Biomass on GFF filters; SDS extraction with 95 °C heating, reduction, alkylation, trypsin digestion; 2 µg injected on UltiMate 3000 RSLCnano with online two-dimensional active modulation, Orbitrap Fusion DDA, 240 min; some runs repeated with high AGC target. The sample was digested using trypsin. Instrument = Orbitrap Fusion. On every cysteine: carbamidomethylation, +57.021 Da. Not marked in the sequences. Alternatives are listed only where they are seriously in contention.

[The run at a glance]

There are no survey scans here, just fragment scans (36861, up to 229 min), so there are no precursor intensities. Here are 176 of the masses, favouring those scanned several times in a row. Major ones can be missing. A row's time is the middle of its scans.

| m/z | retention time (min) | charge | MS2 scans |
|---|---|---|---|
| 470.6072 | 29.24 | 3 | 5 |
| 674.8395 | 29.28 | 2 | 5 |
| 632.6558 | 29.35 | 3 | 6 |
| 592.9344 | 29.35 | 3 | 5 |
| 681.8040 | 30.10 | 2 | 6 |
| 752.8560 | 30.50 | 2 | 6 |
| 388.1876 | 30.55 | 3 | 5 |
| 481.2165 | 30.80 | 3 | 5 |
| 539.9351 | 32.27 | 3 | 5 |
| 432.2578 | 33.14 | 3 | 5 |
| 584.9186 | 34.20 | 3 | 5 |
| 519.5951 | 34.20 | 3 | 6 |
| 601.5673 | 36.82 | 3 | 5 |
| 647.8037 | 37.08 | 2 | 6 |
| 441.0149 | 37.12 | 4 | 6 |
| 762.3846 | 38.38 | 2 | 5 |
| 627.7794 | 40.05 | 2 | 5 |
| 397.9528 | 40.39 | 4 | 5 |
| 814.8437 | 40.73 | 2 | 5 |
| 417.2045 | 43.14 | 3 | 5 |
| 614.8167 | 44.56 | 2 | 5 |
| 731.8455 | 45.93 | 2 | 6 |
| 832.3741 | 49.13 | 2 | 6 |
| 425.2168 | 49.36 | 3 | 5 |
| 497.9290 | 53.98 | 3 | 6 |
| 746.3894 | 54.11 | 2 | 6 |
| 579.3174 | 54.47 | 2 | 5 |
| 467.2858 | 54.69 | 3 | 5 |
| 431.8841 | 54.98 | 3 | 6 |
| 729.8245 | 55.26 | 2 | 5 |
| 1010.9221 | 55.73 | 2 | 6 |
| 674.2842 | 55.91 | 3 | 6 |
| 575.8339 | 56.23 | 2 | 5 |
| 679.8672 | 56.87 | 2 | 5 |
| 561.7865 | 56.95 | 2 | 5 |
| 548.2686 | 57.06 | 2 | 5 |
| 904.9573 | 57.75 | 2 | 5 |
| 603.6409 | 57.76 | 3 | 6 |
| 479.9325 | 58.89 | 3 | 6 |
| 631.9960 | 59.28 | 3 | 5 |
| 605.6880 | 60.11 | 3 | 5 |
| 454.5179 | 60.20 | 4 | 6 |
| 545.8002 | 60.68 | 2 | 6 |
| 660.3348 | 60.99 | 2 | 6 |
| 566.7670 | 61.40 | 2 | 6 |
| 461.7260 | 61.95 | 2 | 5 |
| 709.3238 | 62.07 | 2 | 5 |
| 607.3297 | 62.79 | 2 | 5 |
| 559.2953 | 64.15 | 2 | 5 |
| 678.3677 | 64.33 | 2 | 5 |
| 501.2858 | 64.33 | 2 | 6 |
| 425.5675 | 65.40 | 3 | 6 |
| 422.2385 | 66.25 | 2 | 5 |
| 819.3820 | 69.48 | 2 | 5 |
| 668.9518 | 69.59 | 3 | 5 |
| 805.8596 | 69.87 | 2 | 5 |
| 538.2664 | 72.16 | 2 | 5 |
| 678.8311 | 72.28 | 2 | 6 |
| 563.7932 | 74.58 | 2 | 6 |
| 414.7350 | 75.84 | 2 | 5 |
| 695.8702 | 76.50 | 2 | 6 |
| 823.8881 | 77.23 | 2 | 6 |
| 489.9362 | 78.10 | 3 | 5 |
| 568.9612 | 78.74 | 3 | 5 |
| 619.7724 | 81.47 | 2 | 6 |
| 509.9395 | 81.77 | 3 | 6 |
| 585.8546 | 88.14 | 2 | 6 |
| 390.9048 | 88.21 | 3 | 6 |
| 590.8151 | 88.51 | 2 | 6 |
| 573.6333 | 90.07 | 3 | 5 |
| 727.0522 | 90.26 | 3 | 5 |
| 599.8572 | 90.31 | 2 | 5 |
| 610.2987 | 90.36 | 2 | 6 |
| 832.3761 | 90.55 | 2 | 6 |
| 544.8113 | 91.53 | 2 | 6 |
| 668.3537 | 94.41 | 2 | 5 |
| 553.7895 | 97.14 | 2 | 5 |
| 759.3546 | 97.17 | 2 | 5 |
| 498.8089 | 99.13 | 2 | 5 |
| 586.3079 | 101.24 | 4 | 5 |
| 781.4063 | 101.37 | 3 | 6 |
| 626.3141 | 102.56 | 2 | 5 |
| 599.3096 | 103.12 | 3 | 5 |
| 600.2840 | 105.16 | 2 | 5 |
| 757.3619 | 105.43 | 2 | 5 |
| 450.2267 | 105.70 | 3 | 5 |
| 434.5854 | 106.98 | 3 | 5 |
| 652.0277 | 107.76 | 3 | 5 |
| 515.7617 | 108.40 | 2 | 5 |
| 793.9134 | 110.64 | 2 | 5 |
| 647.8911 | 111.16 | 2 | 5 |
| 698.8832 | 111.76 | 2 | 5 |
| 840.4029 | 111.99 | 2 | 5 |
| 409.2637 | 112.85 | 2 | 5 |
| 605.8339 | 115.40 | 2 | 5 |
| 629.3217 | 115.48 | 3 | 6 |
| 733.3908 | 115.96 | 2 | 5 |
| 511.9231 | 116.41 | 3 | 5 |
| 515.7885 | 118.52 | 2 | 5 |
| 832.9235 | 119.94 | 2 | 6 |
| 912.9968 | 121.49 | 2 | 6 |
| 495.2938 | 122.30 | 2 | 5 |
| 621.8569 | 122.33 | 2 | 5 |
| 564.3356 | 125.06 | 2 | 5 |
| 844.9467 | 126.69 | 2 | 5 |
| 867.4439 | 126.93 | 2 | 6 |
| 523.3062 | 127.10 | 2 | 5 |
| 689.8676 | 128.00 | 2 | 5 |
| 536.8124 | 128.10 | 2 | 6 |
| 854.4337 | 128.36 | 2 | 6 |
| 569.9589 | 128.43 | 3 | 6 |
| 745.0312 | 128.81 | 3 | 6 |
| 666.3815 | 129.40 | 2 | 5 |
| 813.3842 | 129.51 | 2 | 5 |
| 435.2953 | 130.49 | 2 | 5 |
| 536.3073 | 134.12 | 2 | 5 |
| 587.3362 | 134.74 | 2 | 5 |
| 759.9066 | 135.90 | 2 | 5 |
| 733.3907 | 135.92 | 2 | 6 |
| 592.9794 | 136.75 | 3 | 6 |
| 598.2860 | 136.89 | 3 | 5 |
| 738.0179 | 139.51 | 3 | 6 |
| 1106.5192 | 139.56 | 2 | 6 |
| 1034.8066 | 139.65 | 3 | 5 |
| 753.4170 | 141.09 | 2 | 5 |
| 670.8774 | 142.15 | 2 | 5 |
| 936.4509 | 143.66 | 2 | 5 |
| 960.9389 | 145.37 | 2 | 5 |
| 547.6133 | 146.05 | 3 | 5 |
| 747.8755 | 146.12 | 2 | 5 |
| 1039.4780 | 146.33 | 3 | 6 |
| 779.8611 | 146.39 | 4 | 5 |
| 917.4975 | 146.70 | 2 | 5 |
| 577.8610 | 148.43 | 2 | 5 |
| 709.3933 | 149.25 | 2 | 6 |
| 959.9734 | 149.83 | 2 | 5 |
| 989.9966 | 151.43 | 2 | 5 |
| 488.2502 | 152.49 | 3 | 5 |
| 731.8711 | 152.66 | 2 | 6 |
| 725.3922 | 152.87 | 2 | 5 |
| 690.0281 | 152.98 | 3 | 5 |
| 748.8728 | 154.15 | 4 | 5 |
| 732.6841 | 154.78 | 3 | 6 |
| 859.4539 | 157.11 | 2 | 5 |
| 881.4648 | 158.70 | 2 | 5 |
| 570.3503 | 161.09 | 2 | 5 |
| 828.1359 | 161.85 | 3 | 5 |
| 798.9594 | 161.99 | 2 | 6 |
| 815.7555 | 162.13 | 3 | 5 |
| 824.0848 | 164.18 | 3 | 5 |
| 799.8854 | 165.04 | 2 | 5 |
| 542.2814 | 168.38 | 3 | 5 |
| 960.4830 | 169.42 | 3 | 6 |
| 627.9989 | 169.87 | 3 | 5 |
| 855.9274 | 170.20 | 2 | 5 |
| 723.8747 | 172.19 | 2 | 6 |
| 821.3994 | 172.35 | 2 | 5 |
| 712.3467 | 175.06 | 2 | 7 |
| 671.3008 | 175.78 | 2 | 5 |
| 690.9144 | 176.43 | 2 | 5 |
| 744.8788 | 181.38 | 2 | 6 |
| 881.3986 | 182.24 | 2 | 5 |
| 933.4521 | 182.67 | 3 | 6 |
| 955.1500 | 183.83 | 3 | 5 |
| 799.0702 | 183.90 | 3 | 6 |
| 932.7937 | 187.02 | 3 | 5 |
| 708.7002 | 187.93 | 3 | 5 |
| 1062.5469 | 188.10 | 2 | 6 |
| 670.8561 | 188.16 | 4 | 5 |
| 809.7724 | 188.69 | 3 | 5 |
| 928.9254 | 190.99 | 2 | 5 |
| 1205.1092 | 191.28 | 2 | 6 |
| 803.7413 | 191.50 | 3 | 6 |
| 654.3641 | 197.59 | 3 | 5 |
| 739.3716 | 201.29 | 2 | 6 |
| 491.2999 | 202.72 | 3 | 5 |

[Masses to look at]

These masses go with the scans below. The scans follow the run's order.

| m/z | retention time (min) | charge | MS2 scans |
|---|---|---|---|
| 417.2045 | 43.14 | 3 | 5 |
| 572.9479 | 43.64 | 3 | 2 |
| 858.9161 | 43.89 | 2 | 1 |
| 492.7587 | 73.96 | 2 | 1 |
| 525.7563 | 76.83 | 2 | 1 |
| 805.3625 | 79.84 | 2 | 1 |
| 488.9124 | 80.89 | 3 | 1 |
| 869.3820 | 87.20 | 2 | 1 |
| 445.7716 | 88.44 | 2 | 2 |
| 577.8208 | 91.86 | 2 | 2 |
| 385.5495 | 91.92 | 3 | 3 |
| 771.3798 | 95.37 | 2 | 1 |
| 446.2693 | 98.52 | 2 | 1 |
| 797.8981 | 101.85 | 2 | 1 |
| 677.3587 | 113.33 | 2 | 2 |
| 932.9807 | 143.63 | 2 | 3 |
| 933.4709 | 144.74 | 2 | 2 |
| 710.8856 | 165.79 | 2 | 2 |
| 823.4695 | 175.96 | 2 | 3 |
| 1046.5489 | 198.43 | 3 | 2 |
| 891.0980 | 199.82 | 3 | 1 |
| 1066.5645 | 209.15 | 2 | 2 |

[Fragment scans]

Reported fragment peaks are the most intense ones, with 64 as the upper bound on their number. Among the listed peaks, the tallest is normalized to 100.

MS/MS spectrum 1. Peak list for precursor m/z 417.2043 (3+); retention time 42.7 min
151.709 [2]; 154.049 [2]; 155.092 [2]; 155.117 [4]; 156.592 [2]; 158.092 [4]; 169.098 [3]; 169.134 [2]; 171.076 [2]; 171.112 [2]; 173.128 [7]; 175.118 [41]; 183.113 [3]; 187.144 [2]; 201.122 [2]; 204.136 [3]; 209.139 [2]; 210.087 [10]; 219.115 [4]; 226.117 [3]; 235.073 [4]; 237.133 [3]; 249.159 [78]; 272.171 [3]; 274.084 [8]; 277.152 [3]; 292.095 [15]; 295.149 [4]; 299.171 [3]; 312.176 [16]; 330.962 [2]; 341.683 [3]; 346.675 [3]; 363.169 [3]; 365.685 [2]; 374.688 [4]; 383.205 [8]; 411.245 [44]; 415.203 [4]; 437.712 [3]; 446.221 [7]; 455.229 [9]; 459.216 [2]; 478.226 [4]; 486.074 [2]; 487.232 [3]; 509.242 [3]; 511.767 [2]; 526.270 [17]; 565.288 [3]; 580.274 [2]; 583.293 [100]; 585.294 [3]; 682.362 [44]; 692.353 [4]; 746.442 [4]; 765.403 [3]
Marked peaks: y1 +R 175.118, y2 +H 312.176, y2^2+ 156.592, y3 +V 411.245, y4 +D 526.270, y5 +G 583.293, y6 +V 682.362, y6^2+ 341.683, y7^2+ +M[Oxidation] 415.203, y9^2+ +GS 487.232, b2 +YI 277.152, y1-NH3 158.092, y2-NH3 295.149, y4-NH3 509.242, y5-H2O 565.288, y7-CH4SO 765.403, y7-CH4SO^2+ 383.205, y9-CH4SO^2+ 455.229, y9-H2O^2+ 478.226, a2 249.159, int. IG 171.112, int. VH-CO 209.139, int. SM[Oxidation] 235.073, int. VH 237.133, int. GSM[Oxidation]-H2O 274.084, int. GSM[Oxidation] 292.095
First choice: YIGSM[Oxidation]VGDVHR - 99%

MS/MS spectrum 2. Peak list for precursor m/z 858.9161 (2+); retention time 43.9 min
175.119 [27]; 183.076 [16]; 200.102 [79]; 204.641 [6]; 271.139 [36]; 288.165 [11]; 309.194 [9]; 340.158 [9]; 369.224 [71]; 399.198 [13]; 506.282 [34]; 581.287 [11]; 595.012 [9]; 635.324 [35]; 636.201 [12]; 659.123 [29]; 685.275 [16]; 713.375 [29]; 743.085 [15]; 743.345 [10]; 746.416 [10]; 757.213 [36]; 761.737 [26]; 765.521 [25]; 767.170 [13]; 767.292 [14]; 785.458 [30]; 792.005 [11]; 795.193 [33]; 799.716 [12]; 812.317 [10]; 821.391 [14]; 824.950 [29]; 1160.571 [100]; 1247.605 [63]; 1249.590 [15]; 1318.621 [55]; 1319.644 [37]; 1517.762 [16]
Marked peaks: y1 +R 175.119, y3 +PP 369.224, y4 +H 506.282, y5 +E 635.324, y7 +AD 821.391, y10 +PEI 1160.571, y11 +S 1247.605, b2 +AQ 200.102, b3 +A 271.139, b4 +Q 399.198, b2-NH3 183.076
First choice: AQAQASPEIADEHPPR - 99%

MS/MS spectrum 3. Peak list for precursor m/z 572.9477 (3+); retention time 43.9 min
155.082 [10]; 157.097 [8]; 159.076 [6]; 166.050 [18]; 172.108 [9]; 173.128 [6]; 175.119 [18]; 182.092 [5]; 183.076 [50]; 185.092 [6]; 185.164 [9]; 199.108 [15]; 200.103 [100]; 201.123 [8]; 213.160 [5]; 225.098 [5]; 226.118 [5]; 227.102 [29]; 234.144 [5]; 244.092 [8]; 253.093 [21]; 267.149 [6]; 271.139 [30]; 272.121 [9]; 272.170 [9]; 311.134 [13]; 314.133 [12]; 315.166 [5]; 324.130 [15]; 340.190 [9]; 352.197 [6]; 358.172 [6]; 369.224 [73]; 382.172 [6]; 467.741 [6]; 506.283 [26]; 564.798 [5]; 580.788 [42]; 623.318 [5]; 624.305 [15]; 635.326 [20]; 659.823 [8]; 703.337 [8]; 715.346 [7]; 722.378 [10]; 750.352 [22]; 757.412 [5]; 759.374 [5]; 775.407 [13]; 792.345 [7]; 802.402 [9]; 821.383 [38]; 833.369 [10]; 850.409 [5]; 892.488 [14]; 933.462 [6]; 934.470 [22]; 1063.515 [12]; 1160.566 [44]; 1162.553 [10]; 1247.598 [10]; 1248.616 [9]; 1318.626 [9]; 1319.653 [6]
Same neutral mass as scan 2, at another charge and at about the same time. The peaks in common include that scan's b3, y1, y3, y4, y5, y7, y10 and y11.
Marked peaks: y1 +R 175.119, y2 +P 272.170, y3 +P 369.224, y4 +H 506.283, y5 +E 635.326, y6 +D 750.352, y7 +A 821.383, y8 +I 934.470, y8^2+ 467.741, y9 +E 1063.515, y10 +P 1160.566, y10^2+ 580.788, y11 +S 1247.598, y11^2+ 624.305, y12 +A 1318.626, y12^2+ 659.823, y14^2+ +AQ 759.374, b2 +AQ 200.103, b3 +A 271.139, y3-NH3 352.197, b2-H2O 182.092, b2-NH3 183.076, b4-NH3 382.172, a2 172.108, int. SP-CO 157.097, int. AS 159.076, int. SP 185.092, int. PE-CO 199.108, int. PE 227.102, int. SPE 314.133, int. AQAS 358.172
First choice: AQAQASPEIADEHPPR - 99%

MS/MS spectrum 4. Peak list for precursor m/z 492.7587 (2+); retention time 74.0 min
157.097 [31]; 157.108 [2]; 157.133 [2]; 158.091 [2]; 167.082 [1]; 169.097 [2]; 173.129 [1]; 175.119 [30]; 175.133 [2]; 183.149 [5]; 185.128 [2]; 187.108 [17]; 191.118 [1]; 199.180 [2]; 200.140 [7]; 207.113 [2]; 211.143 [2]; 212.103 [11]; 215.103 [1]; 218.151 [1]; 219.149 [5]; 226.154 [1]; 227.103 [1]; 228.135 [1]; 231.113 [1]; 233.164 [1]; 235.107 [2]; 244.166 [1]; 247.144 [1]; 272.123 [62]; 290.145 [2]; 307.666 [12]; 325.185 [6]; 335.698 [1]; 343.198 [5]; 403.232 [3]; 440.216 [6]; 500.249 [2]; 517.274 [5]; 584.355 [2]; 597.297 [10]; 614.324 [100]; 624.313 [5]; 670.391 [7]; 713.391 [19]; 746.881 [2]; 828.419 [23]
Marked peaks: y1 +R 175.119, y2 +D 290.145, y3 +L 403.232, y4 +N 517.274, y5 +P 614.324, y5^2+ 307.666, y6 +V 713.391, y7 +D 828.419, b2 +GV 157.097, b3 +D 272.123, y1-H2O 157.108, y1-NH3 158.091, y4-NH3 500.249, y5-NH3 597.297, int. VD-CO 187.108, int. NL-CO 200.140, int. PN 212.103, int. VD 215.103, int. NL 228.135, int. PNL 325.185, int. PNLD 440.216
First choice: GVDVPNLDR - 99%

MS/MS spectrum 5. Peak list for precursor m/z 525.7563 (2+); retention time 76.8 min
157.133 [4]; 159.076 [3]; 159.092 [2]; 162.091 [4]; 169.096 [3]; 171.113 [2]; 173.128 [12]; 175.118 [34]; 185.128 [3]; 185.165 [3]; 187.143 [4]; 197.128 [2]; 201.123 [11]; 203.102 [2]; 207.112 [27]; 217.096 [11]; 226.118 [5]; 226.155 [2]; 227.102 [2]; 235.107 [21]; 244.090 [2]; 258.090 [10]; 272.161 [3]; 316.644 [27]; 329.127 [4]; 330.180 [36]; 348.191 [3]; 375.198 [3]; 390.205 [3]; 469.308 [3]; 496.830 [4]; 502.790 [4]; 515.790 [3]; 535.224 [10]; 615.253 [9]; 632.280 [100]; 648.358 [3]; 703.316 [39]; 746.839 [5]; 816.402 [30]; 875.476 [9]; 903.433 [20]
Marked peaks: y1 +R 175.118, y3 +AE 375.198, y4 +C 535.224, y5 +P 632.280, y5^2+ 316.644, y6 +A 703.316, y7 +L 816.402, y8 +S 903.433, b2 +FS 235.107, b3 +L 348.191, y5-NH3 615.253, b2-H2O 217.096, b3-H2O 330.180, a2 207.112, int. LA-CO 157.133, int. AP 169.096, int. SL-CO 173.128, int. LA 185.128, int. SL 201.123, int. PC 258.090, int. SLA 272.161, int. APC 329.127
First choice: FSLAPCAER - 99%

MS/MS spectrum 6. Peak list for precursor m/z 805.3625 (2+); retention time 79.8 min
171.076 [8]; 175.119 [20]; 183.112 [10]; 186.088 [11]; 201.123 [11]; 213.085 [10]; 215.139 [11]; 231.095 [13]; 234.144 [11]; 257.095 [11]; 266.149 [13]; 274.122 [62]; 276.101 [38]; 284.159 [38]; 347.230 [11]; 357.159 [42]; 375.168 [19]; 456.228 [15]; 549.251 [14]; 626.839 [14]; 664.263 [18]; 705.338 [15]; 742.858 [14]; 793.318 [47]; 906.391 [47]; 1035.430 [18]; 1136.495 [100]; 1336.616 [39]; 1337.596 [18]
Marked peaks: y5 549.251, y6 +D 664.263, y7 +E 793.318, y8 +L 906.391, y9 +E 1035.430, y10 +T 1136.495, y12 +TV 1336.616, b2 +LC 274.122, b3 +T 375.168, y2-NH3 201.123, b3-H2O 357.159, b4-H2O 456.228, int. TE-H2O 213.085, int. TE 231.095
First choice: LCTVTELEDNCGAK - 99%

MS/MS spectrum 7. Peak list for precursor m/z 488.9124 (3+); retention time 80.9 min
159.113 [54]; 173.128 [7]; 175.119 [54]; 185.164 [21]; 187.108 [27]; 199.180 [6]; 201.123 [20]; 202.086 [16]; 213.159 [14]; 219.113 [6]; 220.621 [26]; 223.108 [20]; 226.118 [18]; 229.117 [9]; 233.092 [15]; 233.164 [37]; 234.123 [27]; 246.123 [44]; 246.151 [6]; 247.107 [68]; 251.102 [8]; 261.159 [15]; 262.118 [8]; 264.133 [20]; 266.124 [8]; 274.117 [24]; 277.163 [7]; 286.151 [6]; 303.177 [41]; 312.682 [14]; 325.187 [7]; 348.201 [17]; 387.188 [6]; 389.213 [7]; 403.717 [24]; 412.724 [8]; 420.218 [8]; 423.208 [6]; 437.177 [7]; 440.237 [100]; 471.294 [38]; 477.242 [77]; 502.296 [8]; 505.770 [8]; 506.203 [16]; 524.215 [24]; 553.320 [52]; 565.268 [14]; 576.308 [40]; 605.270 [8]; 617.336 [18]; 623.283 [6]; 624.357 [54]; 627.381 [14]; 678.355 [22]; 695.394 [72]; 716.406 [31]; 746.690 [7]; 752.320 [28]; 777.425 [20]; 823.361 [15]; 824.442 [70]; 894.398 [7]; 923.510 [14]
Marked peaks: y1 +R 175.119, y2 +Q 303.177, y3 +H 440.237, y3^2+ 220.621, y4 +I 553.320, y4^2+ 277.163, y5 +A 624.357, y5^2+ 312.682, y6 +A 695.394, y6^2+ 348.201, y7 +E 824.442, y7^2+ 412.724, y8 +V 923.510, y9^2+ +S 505.770, y2-NH3 286.151, y3-NH3 423.208, y7-H2O^2+ 403.717, b2-H2O 274.117, b3-H2O 437.177, b4-H2O 524.215, b5-H2O 623.283, b6-H2O 752.320, b7-H2O 823.361, b8-H2O 894.398, a2 264.133, int. SV-CO 159.113, int. SV 187.108, int. VE-CO 201.123, int. YS-CO 223.108, int. VE 229.117, int. YS-H2O 233.092, int. YS 251.102, int. HQ 266.124, int. SVEA 387.188
First choice: QYYSVEAAIHQR - 99%

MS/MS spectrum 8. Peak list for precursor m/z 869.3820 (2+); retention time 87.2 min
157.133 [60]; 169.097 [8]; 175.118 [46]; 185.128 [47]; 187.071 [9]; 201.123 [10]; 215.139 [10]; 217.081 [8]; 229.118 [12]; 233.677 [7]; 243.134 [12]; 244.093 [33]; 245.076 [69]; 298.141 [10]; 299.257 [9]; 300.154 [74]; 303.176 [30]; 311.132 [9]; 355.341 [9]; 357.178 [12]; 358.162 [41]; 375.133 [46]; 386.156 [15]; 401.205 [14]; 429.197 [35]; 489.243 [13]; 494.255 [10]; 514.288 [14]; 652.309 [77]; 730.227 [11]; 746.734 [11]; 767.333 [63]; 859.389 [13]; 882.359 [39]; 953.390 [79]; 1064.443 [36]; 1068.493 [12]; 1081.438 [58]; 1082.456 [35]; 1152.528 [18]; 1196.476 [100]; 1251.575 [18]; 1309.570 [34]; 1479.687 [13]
Marked peaks: y1 +R 175.118, y2 +Q 303.176, y4 +GE 489.243, y5 +Y 652.309, y6 +D 767.333, y7 +D 882.359, y8 +A 953.390, y9 +Q 1081.438, y10 +D 1196.476, y11 +L 1309.570, b2 +AL 185.128, b3 +D 300.154, b4 +E 429.197, y9-NH3 1064.443, a2 157.133, a4 401.205, int. AD 187.071, int. LD-CO 201.123, int. EL-CO 215.139, int. DE-CO 217.081, int. LD 229.118, int. EL 243.134, int. DQ 244.093, int. DE 245.076, int. LDQ 357.178, int. LDE 358.162
First choice: ALDELDQADDYGEQR - 99%

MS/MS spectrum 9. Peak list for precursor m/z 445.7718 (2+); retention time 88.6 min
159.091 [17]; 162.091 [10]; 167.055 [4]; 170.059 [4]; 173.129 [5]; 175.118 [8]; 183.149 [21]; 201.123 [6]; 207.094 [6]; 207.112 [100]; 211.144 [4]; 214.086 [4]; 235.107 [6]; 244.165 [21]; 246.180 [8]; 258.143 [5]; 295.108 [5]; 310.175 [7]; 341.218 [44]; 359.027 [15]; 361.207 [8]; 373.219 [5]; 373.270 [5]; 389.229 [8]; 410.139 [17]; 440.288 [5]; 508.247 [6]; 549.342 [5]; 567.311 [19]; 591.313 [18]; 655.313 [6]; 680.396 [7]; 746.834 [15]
Marked peaks: y2 +PK 244.165, y3 +P 341.218, y5 +PE 567.311, y6 +L 680.396, y7^2+ +P 389.229, b2 +IP 211.144, a2 183.149
First choice: IPLPEPPK - 99%

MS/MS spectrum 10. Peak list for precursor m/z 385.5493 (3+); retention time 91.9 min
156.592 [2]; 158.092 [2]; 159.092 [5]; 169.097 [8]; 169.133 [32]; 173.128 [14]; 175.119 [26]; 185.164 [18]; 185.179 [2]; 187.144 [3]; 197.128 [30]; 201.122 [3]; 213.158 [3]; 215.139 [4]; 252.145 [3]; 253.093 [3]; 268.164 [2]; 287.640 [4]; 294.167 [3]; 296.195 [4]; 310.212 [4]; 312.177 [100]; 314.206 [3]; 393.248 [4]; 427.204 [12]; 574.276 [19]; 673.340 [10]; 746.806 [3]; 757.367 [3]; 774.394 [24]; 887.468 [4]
Marked peaks: y1 +R 175.119, y2 +H 312.177, y2^2+ 156.592, y3 +D 427.204, y4 +F 574.276, y4^2+ 287.640, y5 +V 673.340, y6 +T 774.394, y7 +I 887.468, b2 +AP 169.097, b3 +V 268.164, y1-NH3 158.092, y2-H2O 294.167, y6-NH3 757.367, int. PV-CO 169.133, int. TV-CO 173.128, int. VI-CO 185.164, int. IT-CO 187.144, int. PV 197.128, int. TV 201.122, int. VI 213.158, int. IT 215.139, int. DH 253.093, int. VIT-H2O 296.195, int. PVI 310.212, int. VIT 314.206
First choice: APVITVFDHR - 99%

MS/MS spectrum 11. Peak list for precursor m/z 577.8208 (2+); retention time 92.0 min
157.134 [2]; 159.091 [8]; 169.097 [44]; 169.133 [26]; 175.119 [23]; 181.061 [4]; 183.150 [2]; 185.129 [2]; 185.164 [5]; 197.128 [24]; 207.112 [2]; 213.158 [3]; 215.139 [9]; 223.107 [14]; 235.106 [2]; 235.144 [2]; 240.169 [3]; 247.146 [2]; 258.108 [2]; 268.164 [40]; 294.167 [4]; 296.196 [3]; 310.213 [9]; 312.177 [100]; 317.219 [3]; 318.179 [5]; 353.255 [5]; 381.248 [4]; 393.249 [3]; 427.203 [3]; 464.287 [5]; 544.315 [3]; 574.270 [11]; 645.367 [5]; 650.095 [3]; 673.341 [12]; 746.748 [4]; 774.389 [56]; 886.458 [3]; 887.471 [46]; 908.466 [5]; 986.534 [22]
Same neutral mass as scan 10, at another charge and at about the same time. The peaks in common include scan 10's b3, y1, y2, y3, y4, y5, y6 and y7.
Marked peaks: y1 +R 175.119, y2 +H 312.177, y3 +D 427.203, y4 +F 574.270, y5 +V 673.341, y6 +T 774.389, y7 +I 887.471, y8 +V 986.534, b2 +AP 169.097, b3 +V 268.164, b4 +I 381.248, y2-H2O 294.167, b5-H2O 464.287, a3 240.169, a4 353.255, int. PV-CO 169.133, int. VI-CO 185.164, int. PV 197.128, int. VI 213.158, int. IT 215.139, int. VF 247.146, int. PVI 310.213
First choice: APVITVFDHR - 99%

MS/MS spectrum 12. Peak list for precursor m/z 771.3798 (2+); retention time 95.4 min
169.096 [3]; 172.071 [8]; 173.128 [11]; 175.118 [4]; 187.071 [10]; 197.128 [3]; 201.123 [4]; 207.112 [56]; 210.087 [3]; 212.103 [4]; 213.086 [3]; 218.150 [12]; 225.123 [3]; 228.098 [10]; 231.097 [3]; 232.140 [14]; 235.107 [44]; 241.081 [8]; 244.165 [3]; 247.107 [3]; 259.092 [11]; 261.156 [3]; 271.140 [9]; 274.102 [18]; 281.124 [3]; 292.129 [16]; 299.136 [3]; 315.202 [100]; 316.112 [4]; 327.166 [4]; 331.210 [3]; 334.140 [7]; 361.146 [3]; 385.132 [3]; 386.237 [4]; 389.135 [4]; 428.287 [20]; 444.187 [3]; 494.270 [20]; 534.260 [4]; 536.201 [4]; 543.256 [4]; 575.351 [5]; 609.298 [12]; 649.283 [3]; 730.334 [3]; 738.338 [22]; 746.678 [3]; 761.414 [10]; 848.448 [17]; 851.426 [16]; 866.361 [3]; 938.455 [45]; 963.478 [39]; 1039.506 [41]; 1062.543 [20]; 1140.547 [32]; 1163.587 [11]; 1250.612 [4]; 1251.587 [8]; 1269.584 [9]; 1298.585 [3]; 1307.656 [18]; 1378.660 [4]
Marked peaks: y2 +AK 218.150, y3 +P 315.202, y4 +L 428.287, y5 +F 575.351, y7 +GE 761.414, y8 +S 848.448, y9 +D 963.478, y10 +V 1062.543, y11 +T 1163.587, y12 +S 1250.612, y13 +G 1307.656, y14 +A 1378.660, b2 +YA 235.107, b3 +G 292.129, y2-NH3 201.123, b4-H2O 361.146, a2 207.112, int. PA 169.096, int. GE 187.071, int. FL 261.156, int. SGE 274.102, int. GEF 334.140
First choice: YAGSTVDSGEFLPAK - 99%

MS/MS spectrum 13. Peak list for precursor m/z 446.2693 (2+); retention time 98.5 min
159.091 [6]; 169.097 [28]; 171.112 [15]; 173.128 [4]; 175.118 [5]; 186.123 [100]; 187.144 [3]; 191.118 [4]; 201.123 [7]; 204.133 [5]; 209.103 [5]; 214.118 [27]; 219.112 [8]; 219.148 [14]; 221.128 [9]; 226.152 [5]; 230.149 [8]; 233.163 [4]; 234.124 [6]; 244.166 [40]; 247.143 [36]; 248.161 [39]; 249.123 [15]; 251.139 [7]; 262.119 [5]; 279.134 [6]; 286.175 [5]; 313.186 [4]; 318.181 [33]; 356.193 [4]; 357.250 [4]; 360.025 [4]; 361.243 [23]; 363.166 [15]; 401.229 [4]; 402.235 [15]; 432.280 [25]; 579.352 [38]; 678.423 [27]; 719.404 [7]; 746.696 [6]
Marked peaks: y2 +TK 248.161, y3 +L 361.243, y4 +A 432.280, y5 +F 579.352, y6 +V 678.423, b2 +NV 214.118, b3 +V 313.186, y2-H2O 230.149, a2 186.123, int. FA-CO 191.118, int. FA 219.112, int. VF-CO 219.148, int. VF 247.143, int. ALT 286.175, int. VFA 318.181
First choice: NVVFALTK - 99%

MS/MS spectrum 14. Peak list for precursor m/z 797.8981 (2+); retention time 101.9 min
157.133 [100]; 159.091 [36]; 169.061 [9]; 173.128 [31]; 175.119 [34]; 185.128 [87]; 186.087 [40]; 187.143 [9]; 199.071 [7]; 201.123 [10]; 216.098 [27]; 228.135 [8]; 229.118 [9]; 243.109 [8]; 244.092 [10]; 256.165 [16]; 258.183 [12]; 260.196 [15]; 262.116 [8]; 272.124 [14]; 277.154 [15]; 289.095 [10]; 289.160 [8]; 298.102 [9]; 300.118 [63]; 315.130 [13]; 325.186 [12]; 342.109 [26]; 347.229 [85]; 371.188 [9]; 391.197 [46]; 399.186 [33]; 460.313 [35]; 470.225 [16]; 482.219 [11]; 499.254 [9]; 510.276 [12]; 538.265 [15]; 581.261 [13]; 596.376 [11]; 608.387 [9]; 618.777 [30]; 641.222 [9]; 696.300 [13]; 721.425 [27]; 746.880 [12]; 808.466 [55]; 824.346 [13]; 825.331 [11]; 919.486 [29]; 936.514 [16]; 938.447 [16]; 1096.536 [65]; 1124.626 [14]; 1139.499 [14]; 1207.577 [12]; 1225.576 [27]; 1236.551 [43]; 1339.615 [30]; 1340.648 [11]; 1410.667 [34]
Marked peaks: y2 +IK 260.196, y3 +S 347.229, y4 +I 460.313, y6 +NF 721.425, y7 +S 808.466, y8 +Q 936.514, y9 +C 1096.536, y10 +E 1225.576, y11 +N 1339.615, y12 +A 1410.667, b2 +AI 185.128, b3 +A 256.165, b5 +NE 499.254, y8-NH3 919.486, y10-H2O 1207.577, b5-NH3 482.219, a2 157.133, int. IS-CO 173.128, int. AN 186.087, int. IS 201.123, int. QS 216.098, int. NE 244.092, int. NF 262.116, int. CQ 289.095, int. ANE 315.130
First choice: AIANECQSNFISIK - 99%

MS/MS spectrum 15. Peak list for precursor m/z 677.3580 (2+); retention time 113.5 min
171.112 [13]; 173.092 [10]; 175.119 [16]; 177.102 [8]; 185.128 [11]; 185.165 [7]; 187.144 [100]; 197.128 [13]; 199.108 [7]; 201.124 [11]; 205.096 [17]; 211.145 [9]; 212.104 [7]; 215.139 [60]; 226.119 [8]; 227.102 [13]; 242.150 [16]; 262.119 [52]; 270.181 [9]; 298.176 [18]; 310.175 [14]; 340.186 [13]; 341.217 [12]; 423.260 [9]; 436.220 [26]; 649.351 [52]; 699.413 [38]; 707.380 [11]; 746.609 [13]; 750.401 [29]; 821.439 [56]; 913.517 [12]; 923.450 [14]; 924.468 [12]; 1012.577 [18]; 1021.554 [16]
Marked peaks: y2 +YK 310.175, y3 +L 423.260, y5 +PE 649.351, y6 +T 750.401, y7 +A 821.439, y9 +SL 1021.554, b2 +FG 205.096, b3 +G 262.119, a2 177.102, int. PEL 340.186
First choice: FGGASLATPELYK - 99%

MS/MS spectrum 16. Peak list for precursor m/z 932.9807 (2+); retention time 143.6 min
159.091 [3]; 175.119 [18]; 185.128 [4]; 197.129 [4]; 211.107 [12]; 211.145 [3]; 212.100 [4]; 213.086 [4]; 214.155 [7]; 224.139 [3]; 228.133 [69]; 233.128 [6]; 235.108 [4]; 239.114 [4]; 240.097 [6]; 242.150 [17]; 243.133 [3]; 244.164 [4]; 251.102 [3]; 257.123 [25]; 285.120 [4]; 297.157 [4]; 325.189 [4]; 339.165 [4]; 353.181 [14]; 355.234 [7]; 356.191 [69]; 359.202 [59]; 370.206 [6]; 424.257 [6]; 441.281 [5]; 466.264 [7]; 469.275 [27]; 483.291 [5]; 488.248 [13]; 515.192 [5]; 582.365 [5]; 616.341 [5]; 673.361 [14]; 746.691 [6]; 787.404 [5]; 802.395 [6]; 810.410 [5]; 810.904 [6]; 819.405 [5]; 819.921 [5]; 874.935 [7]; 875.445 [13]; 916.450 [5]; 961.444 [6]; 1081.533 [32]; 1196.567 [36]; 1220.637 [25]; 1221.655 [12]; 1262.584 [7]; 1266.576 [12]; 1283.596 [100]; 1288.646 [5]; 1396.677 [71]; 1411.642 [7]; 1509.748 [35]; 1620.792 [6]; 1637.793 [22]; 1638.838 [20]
Marked peaks: y1 +R 175.119, y3 +PS 359.202, y4 +E 488.248, y5 +K 616.341, y6 +G 673.361, y7 +N 787.404, y9 +FF 1081.533, y10 +D 1196.567, y11 +S 1283.596, y12 +L 1396.677, y13 +L 1509.748, y14^2+ +Q 819.405, b2 +VQ 228.133, b3 +Q 356.191, b4 +L 469.275, b5 +L 582.365, b14^2+ 802.395, y8-H2O 916.450, y11-NH3 1266.576, y14-NH3 1620.792, y14-H2O^2+ 810.410, y14-NH3^2+ 810.904, y15-NH3^2+ 874.935, b2-NH3 211.107, b3-NH3 339.165, a4 441.281, int. QL-CO 214.155, int. QL 242.150, int. QQ 257.123, int. QLL 355.234, int. QQL 370.206, int. QQLL 483.291, y15-NH3^2+ isotope 875.445
First choice: VQQLLSDFFNGKEPSR - 99%

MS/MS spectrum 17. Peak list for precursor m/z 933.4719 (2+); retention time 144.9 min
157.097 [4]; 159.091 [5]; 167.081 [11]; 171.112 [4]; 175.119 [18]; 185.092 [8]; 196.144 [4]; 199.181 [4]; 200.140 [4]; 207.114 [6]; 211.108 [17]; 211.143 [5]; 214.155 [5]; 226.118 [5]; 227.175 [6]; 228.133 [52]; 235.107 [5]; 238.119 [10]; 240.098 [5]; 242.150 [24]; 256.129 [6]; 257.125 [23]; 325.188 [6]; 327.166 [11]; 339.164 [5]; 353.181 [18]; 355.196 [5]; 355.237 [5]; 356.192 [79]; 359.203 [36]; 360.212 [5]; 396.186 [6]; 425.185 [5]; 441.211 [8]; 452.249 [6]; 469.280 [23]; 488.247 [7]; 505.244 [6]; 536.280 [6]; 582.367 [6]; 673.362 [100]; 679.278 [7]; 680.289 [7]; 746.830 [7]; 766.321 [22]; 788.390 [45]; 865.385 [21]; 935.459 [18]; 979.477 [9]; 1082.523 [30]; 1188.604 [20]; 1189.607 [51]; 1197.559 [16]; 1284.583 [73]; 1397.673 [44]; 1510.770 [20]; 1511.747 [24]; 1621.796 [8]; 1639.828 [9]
Compared with scan 16, this peptide measures about 0.98 Da heavier. Shared peaks include that scan's b2, b3, b4, b5, y1, y3, y4 and y6. Moved by the same mass: scan 16's y7 to 788.390, y9 to 1082.523, y10 to 1197.559, y11 to 1284.583, y12 to 1397.673.
Marked peaks: y1 +R 175.119, y3 +PS 359.203, y4 +E 488.247, y6 +GK 673.362, y7 +N[Deamidated] 788.390, y8 +F 935.459, y9 +F 1082.523, y10 +D 1197.559, y11 +S 1284.583, y12 +L 1397.673, y13 +L 1510.770, b2 +VQ 228.133, b3 +Q 356.192, b4 +L 469.280, b5 +L 582.367, y14-NH3 1621.796, b2-NH3 211.108, b3-NH3 339.164, b4-NH3 452.249, a2 200.140, int. PS-CO 157.097, int. PS-H2O 167.081, int. PS 185.092, int. LL-CO 199.181, int. QL-CO 214.155, int. LL 227.175, int. QL 242.150, int. QQ 257.125, int. KEP 355.196, int. QLL 355.237
First choice: VQQLLSDFFN[Deamidated]GKEPSR - 99%

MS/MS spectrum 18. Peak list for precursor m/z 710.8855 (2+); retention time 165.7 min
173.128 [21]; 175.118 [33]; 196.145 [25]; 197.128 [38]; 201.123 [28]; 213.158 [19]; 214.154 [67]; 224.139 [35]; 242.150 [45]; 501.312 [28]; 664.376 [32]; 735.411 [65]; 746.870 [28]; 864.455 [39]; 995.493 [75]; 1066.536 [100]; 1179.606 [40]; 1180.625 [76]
Marked peaks: y1 +R 175.118, y5 501.312, y6 +Y 664.376, y7 +A 735.411, y8 +E 864.455, y9 +M 995.493, y10 +A 1066.536, y11 +L 1179.606, b2 +QL 242.150, b2-H2O 224.139, a2 214.154
First choice: QLLAMEAYAAALR - 99%

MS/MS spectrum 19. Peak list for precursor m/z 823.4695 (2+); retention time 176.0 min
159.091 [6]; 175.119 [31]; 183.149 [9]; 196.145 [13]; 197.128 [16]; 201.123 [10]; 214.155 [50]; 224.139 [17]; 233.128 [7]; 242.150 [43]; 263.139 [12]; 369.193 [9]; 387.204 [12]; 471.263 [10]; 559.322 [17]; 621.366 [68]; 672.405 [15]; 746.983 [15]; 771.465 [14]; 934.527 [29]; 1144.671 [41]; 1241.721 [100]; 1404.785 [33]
Marked peaks: y1 +R 175.119, y5 559.322, y6 +L 672.405, y7 +V 771.465, y8 +Y 934.527, y10 +PI 1144.671, y11 +P 1241.721, y11^2+ 621.366, y12 +Y 1404.785, b2 +QI 242.150, b2-H2O 224.139, b3-H2O 387.204, a2 214.155, int. SL 201.123, int. YV 263.139, int. IYPP 471.263
First choice: QIYPPIYVLPSLSR - 75%

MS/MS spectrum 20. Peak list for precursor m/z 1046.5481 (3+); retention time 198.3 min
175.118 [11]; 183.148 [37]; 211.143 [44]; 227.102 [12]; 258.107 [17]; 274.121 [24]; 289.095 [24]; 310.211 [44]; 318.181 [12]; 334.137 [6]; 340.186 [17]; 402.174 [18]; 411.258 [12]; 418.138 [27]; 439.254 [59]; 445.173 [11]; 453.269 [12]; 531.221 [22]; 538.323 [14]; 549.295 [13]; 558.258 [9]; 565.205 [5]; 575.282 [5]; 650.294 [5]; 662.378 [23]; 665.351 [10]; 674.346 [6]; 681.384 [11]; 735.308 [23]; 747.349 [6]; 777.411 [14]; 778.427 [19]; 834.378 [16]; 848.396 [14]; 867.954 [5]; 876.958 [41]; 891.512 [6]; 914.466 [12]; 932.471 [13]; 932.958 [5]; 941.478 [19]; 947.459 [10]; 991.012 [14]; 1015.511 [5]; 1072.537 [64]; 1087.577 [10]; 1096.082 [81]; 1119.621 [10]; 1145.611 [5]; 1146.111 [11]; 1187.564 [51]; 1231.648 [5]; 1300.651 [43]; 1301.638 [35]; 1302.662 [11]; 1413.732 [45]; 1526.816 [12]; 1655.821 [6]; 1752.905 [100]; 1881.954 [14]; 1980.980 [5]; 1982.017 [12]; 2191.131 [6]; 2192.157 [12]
Marked peaks: y1 +R 175.118, y5 549.295, y6 +I 662.378, y7 +D 777.411, y8 +H 914.466, y9 +T 1015.511, y10 +G 1072.537, y11 +D 1187.564, y12 +I 1300.651, y13 +L 1413.732, y14 +I 1526.816, y16 +PE 1752.905, y16^2+ 876.958, y17 +E 1881.954, y17^2+ 941.478, y18^2+ +V 991.012, y20 +PI 2191.131, y20^2+ 1096.082, y21^2+ +V 1145.611, b2 +IC 274.121, b3 +Q 402.174, b4 +E 531.221, b6 +FG 735.308, b7 +L 848.396, b8 +V 947.459, y16-H2O^2+ 867.954, y17-H2O^2+ 932.471, y17-NH3^2+ 932.958, y20-NH3^2+ 1087.577, int. PI-CO 183.148, int. PI 211.143, int. EP 227.102, int. QE 258.107, int. CQ 289.095, int. LVP 310.211, int. FGL 318.181, int. EFG 334.137, int. PEI 340.186, int. CQE 418.138, int. PIVE 439.254, int. PEIL 453.269, int. CQEF 565.205, int. PIVEPE 665.351, int. PEILID 681.384, y21^2+ isotope 1146.111
First choice: ICQEFGLVPIVEPEILIDGTHDITTTAR - 75%

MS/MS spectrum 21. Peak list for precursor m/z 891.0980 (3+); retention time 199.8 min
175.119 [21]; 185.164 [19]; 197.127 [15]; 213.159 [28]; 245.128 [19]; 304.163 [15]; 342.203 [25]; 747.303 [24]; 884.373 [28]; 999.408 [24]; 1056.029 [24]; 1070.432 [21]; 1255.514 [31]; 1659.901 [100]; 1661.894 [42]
Marked peaks: y1 +R 175.119, y2 +E 304.163, y6 884.373, y7 +D 999.408, y8 +A 1070.432, y11 +GGA 1255.514, b2 +VI 213.159, b3 +E 342.203, a2 185.164, int. PF 245.128
First choice: VIEINPFLLGTM[Oxidation]AGGAADCSFWER via the M+1 peak - 75%; else VIEINP[Oxidation]FLLGTMAGGAADCSFWER via the M+1 peak - 10%
The peaks do not settle the modification site.

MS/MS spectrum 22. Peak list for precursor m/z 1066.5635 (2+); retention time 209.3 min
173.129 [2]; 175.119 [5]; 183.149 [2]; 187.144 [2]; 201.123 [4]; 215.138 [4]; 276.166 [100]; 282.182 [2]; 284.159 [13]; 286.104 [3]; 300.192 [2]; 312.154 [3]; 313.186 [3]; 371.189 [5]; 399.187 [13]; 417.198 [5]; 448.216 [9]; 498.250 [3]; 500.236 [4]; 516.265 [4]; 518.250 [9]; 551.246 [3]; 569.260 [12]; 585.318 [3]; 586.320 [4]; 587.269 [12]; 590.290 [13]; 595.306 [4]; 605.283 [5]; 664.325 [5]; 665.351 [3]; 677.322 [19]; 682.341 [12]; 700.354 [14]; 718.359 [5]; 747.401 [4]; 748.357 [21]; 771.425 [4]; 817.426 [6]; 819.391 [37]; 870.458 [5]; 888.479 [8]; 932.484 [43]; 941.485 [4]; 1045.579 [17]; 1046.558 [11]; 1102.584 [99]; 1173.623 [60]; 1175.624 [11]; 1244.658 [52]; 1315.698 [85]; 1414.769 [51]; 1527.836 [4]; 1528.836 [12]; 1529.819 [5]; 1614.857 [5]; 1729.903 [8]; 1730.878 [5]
Marked peaks: y1 +R 175.119, y2 +T 276.166, y4 +GD 448.216, y6 +AA 590.290, y7 +S 677.322, y8 +A 748.357, y9 +A 819.391, y10 +I 932.484, y11 +I 1045.579, y12 +G 1102.584, y13 +A 1173.623, y14 +A 1244.658, y15 +A 1315.698, y16 +V 1414.769, y17 +L 1527.836, y18 +S 1614.857, y19 +D 1729.903, b5 518.250, b6 +S 605.283, b7 +L 718.359, b8 +V 817.426, b9 +A 888.479, b3-H2O 284.159, b5-H2O 500.236, b6-H2O 587.269, b7-H2O 700.354, b9-H2O 870.458, b10-H2O 941.485, int. SL-CO 173.129, int. TL-CO 187.144, int. SL 201.123, int. TL 215.138, int. SLV-H2O 282.182, int. SLV 300.192, int. VAAA 313.186, int. LTDS 417.198
First choice: STLTDSLVAAAGIIAASAAGDTR - 98%

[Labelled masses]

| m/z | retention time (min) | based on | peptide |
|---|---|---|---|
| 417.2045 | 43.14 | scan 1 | YIGSM[Oxidation]VGDVHR |
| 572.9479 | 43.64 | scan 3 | AQAQASPEIADEHPPR |
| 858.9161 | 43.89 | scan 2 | AQAQASPEIADEHPPR |
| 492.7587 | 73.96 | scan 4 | GVDVPNLDR |
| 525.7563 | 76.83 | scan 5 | FSLAPCAER |
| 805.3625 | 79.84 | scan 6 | LCTVTELEDNCGAK |
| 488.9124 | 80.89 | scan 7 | QYYSVEAAIHQR |
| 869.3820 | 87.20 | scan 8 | ALDELDQADDYGEQR |
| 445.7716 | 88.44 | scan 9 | IPLPEPPK |
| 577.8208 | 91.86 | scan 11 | APVITVFDHR |
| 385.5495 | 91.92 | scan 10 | APVITVFDHR |
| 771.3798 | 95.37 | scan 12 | YAGSTVDSGEFLPAK |
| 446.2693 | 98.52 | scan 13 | NVVFALTK |
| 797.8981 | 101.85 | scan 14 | AIANECQSNFISIK |
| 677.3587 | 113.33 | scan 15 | FGGASLATPELYK |
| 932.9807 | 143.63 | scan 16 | VQQLLSDFFNGKEPSR |
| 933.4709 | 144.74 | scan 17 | VQQLLSDFFN[Deamidated]GKEPSR |
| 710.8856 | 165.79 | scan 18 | QLLAMEAYAAALR |
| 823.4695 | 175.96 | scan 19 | QIYPPIYVLPSLSR (uncertain) |
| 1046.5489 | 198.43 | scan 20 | ICQEFGLVPIVEPEILIDGTHDITTTAR (uncertain) |
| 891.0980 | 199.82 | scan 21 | VIEINPFLLGTM[Oxidation]AGGAADCSFWER via the M+1 peak (site uncertain) |
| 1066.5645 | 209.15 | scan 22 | STLTDSLVAAAGIIAASAAGDTR |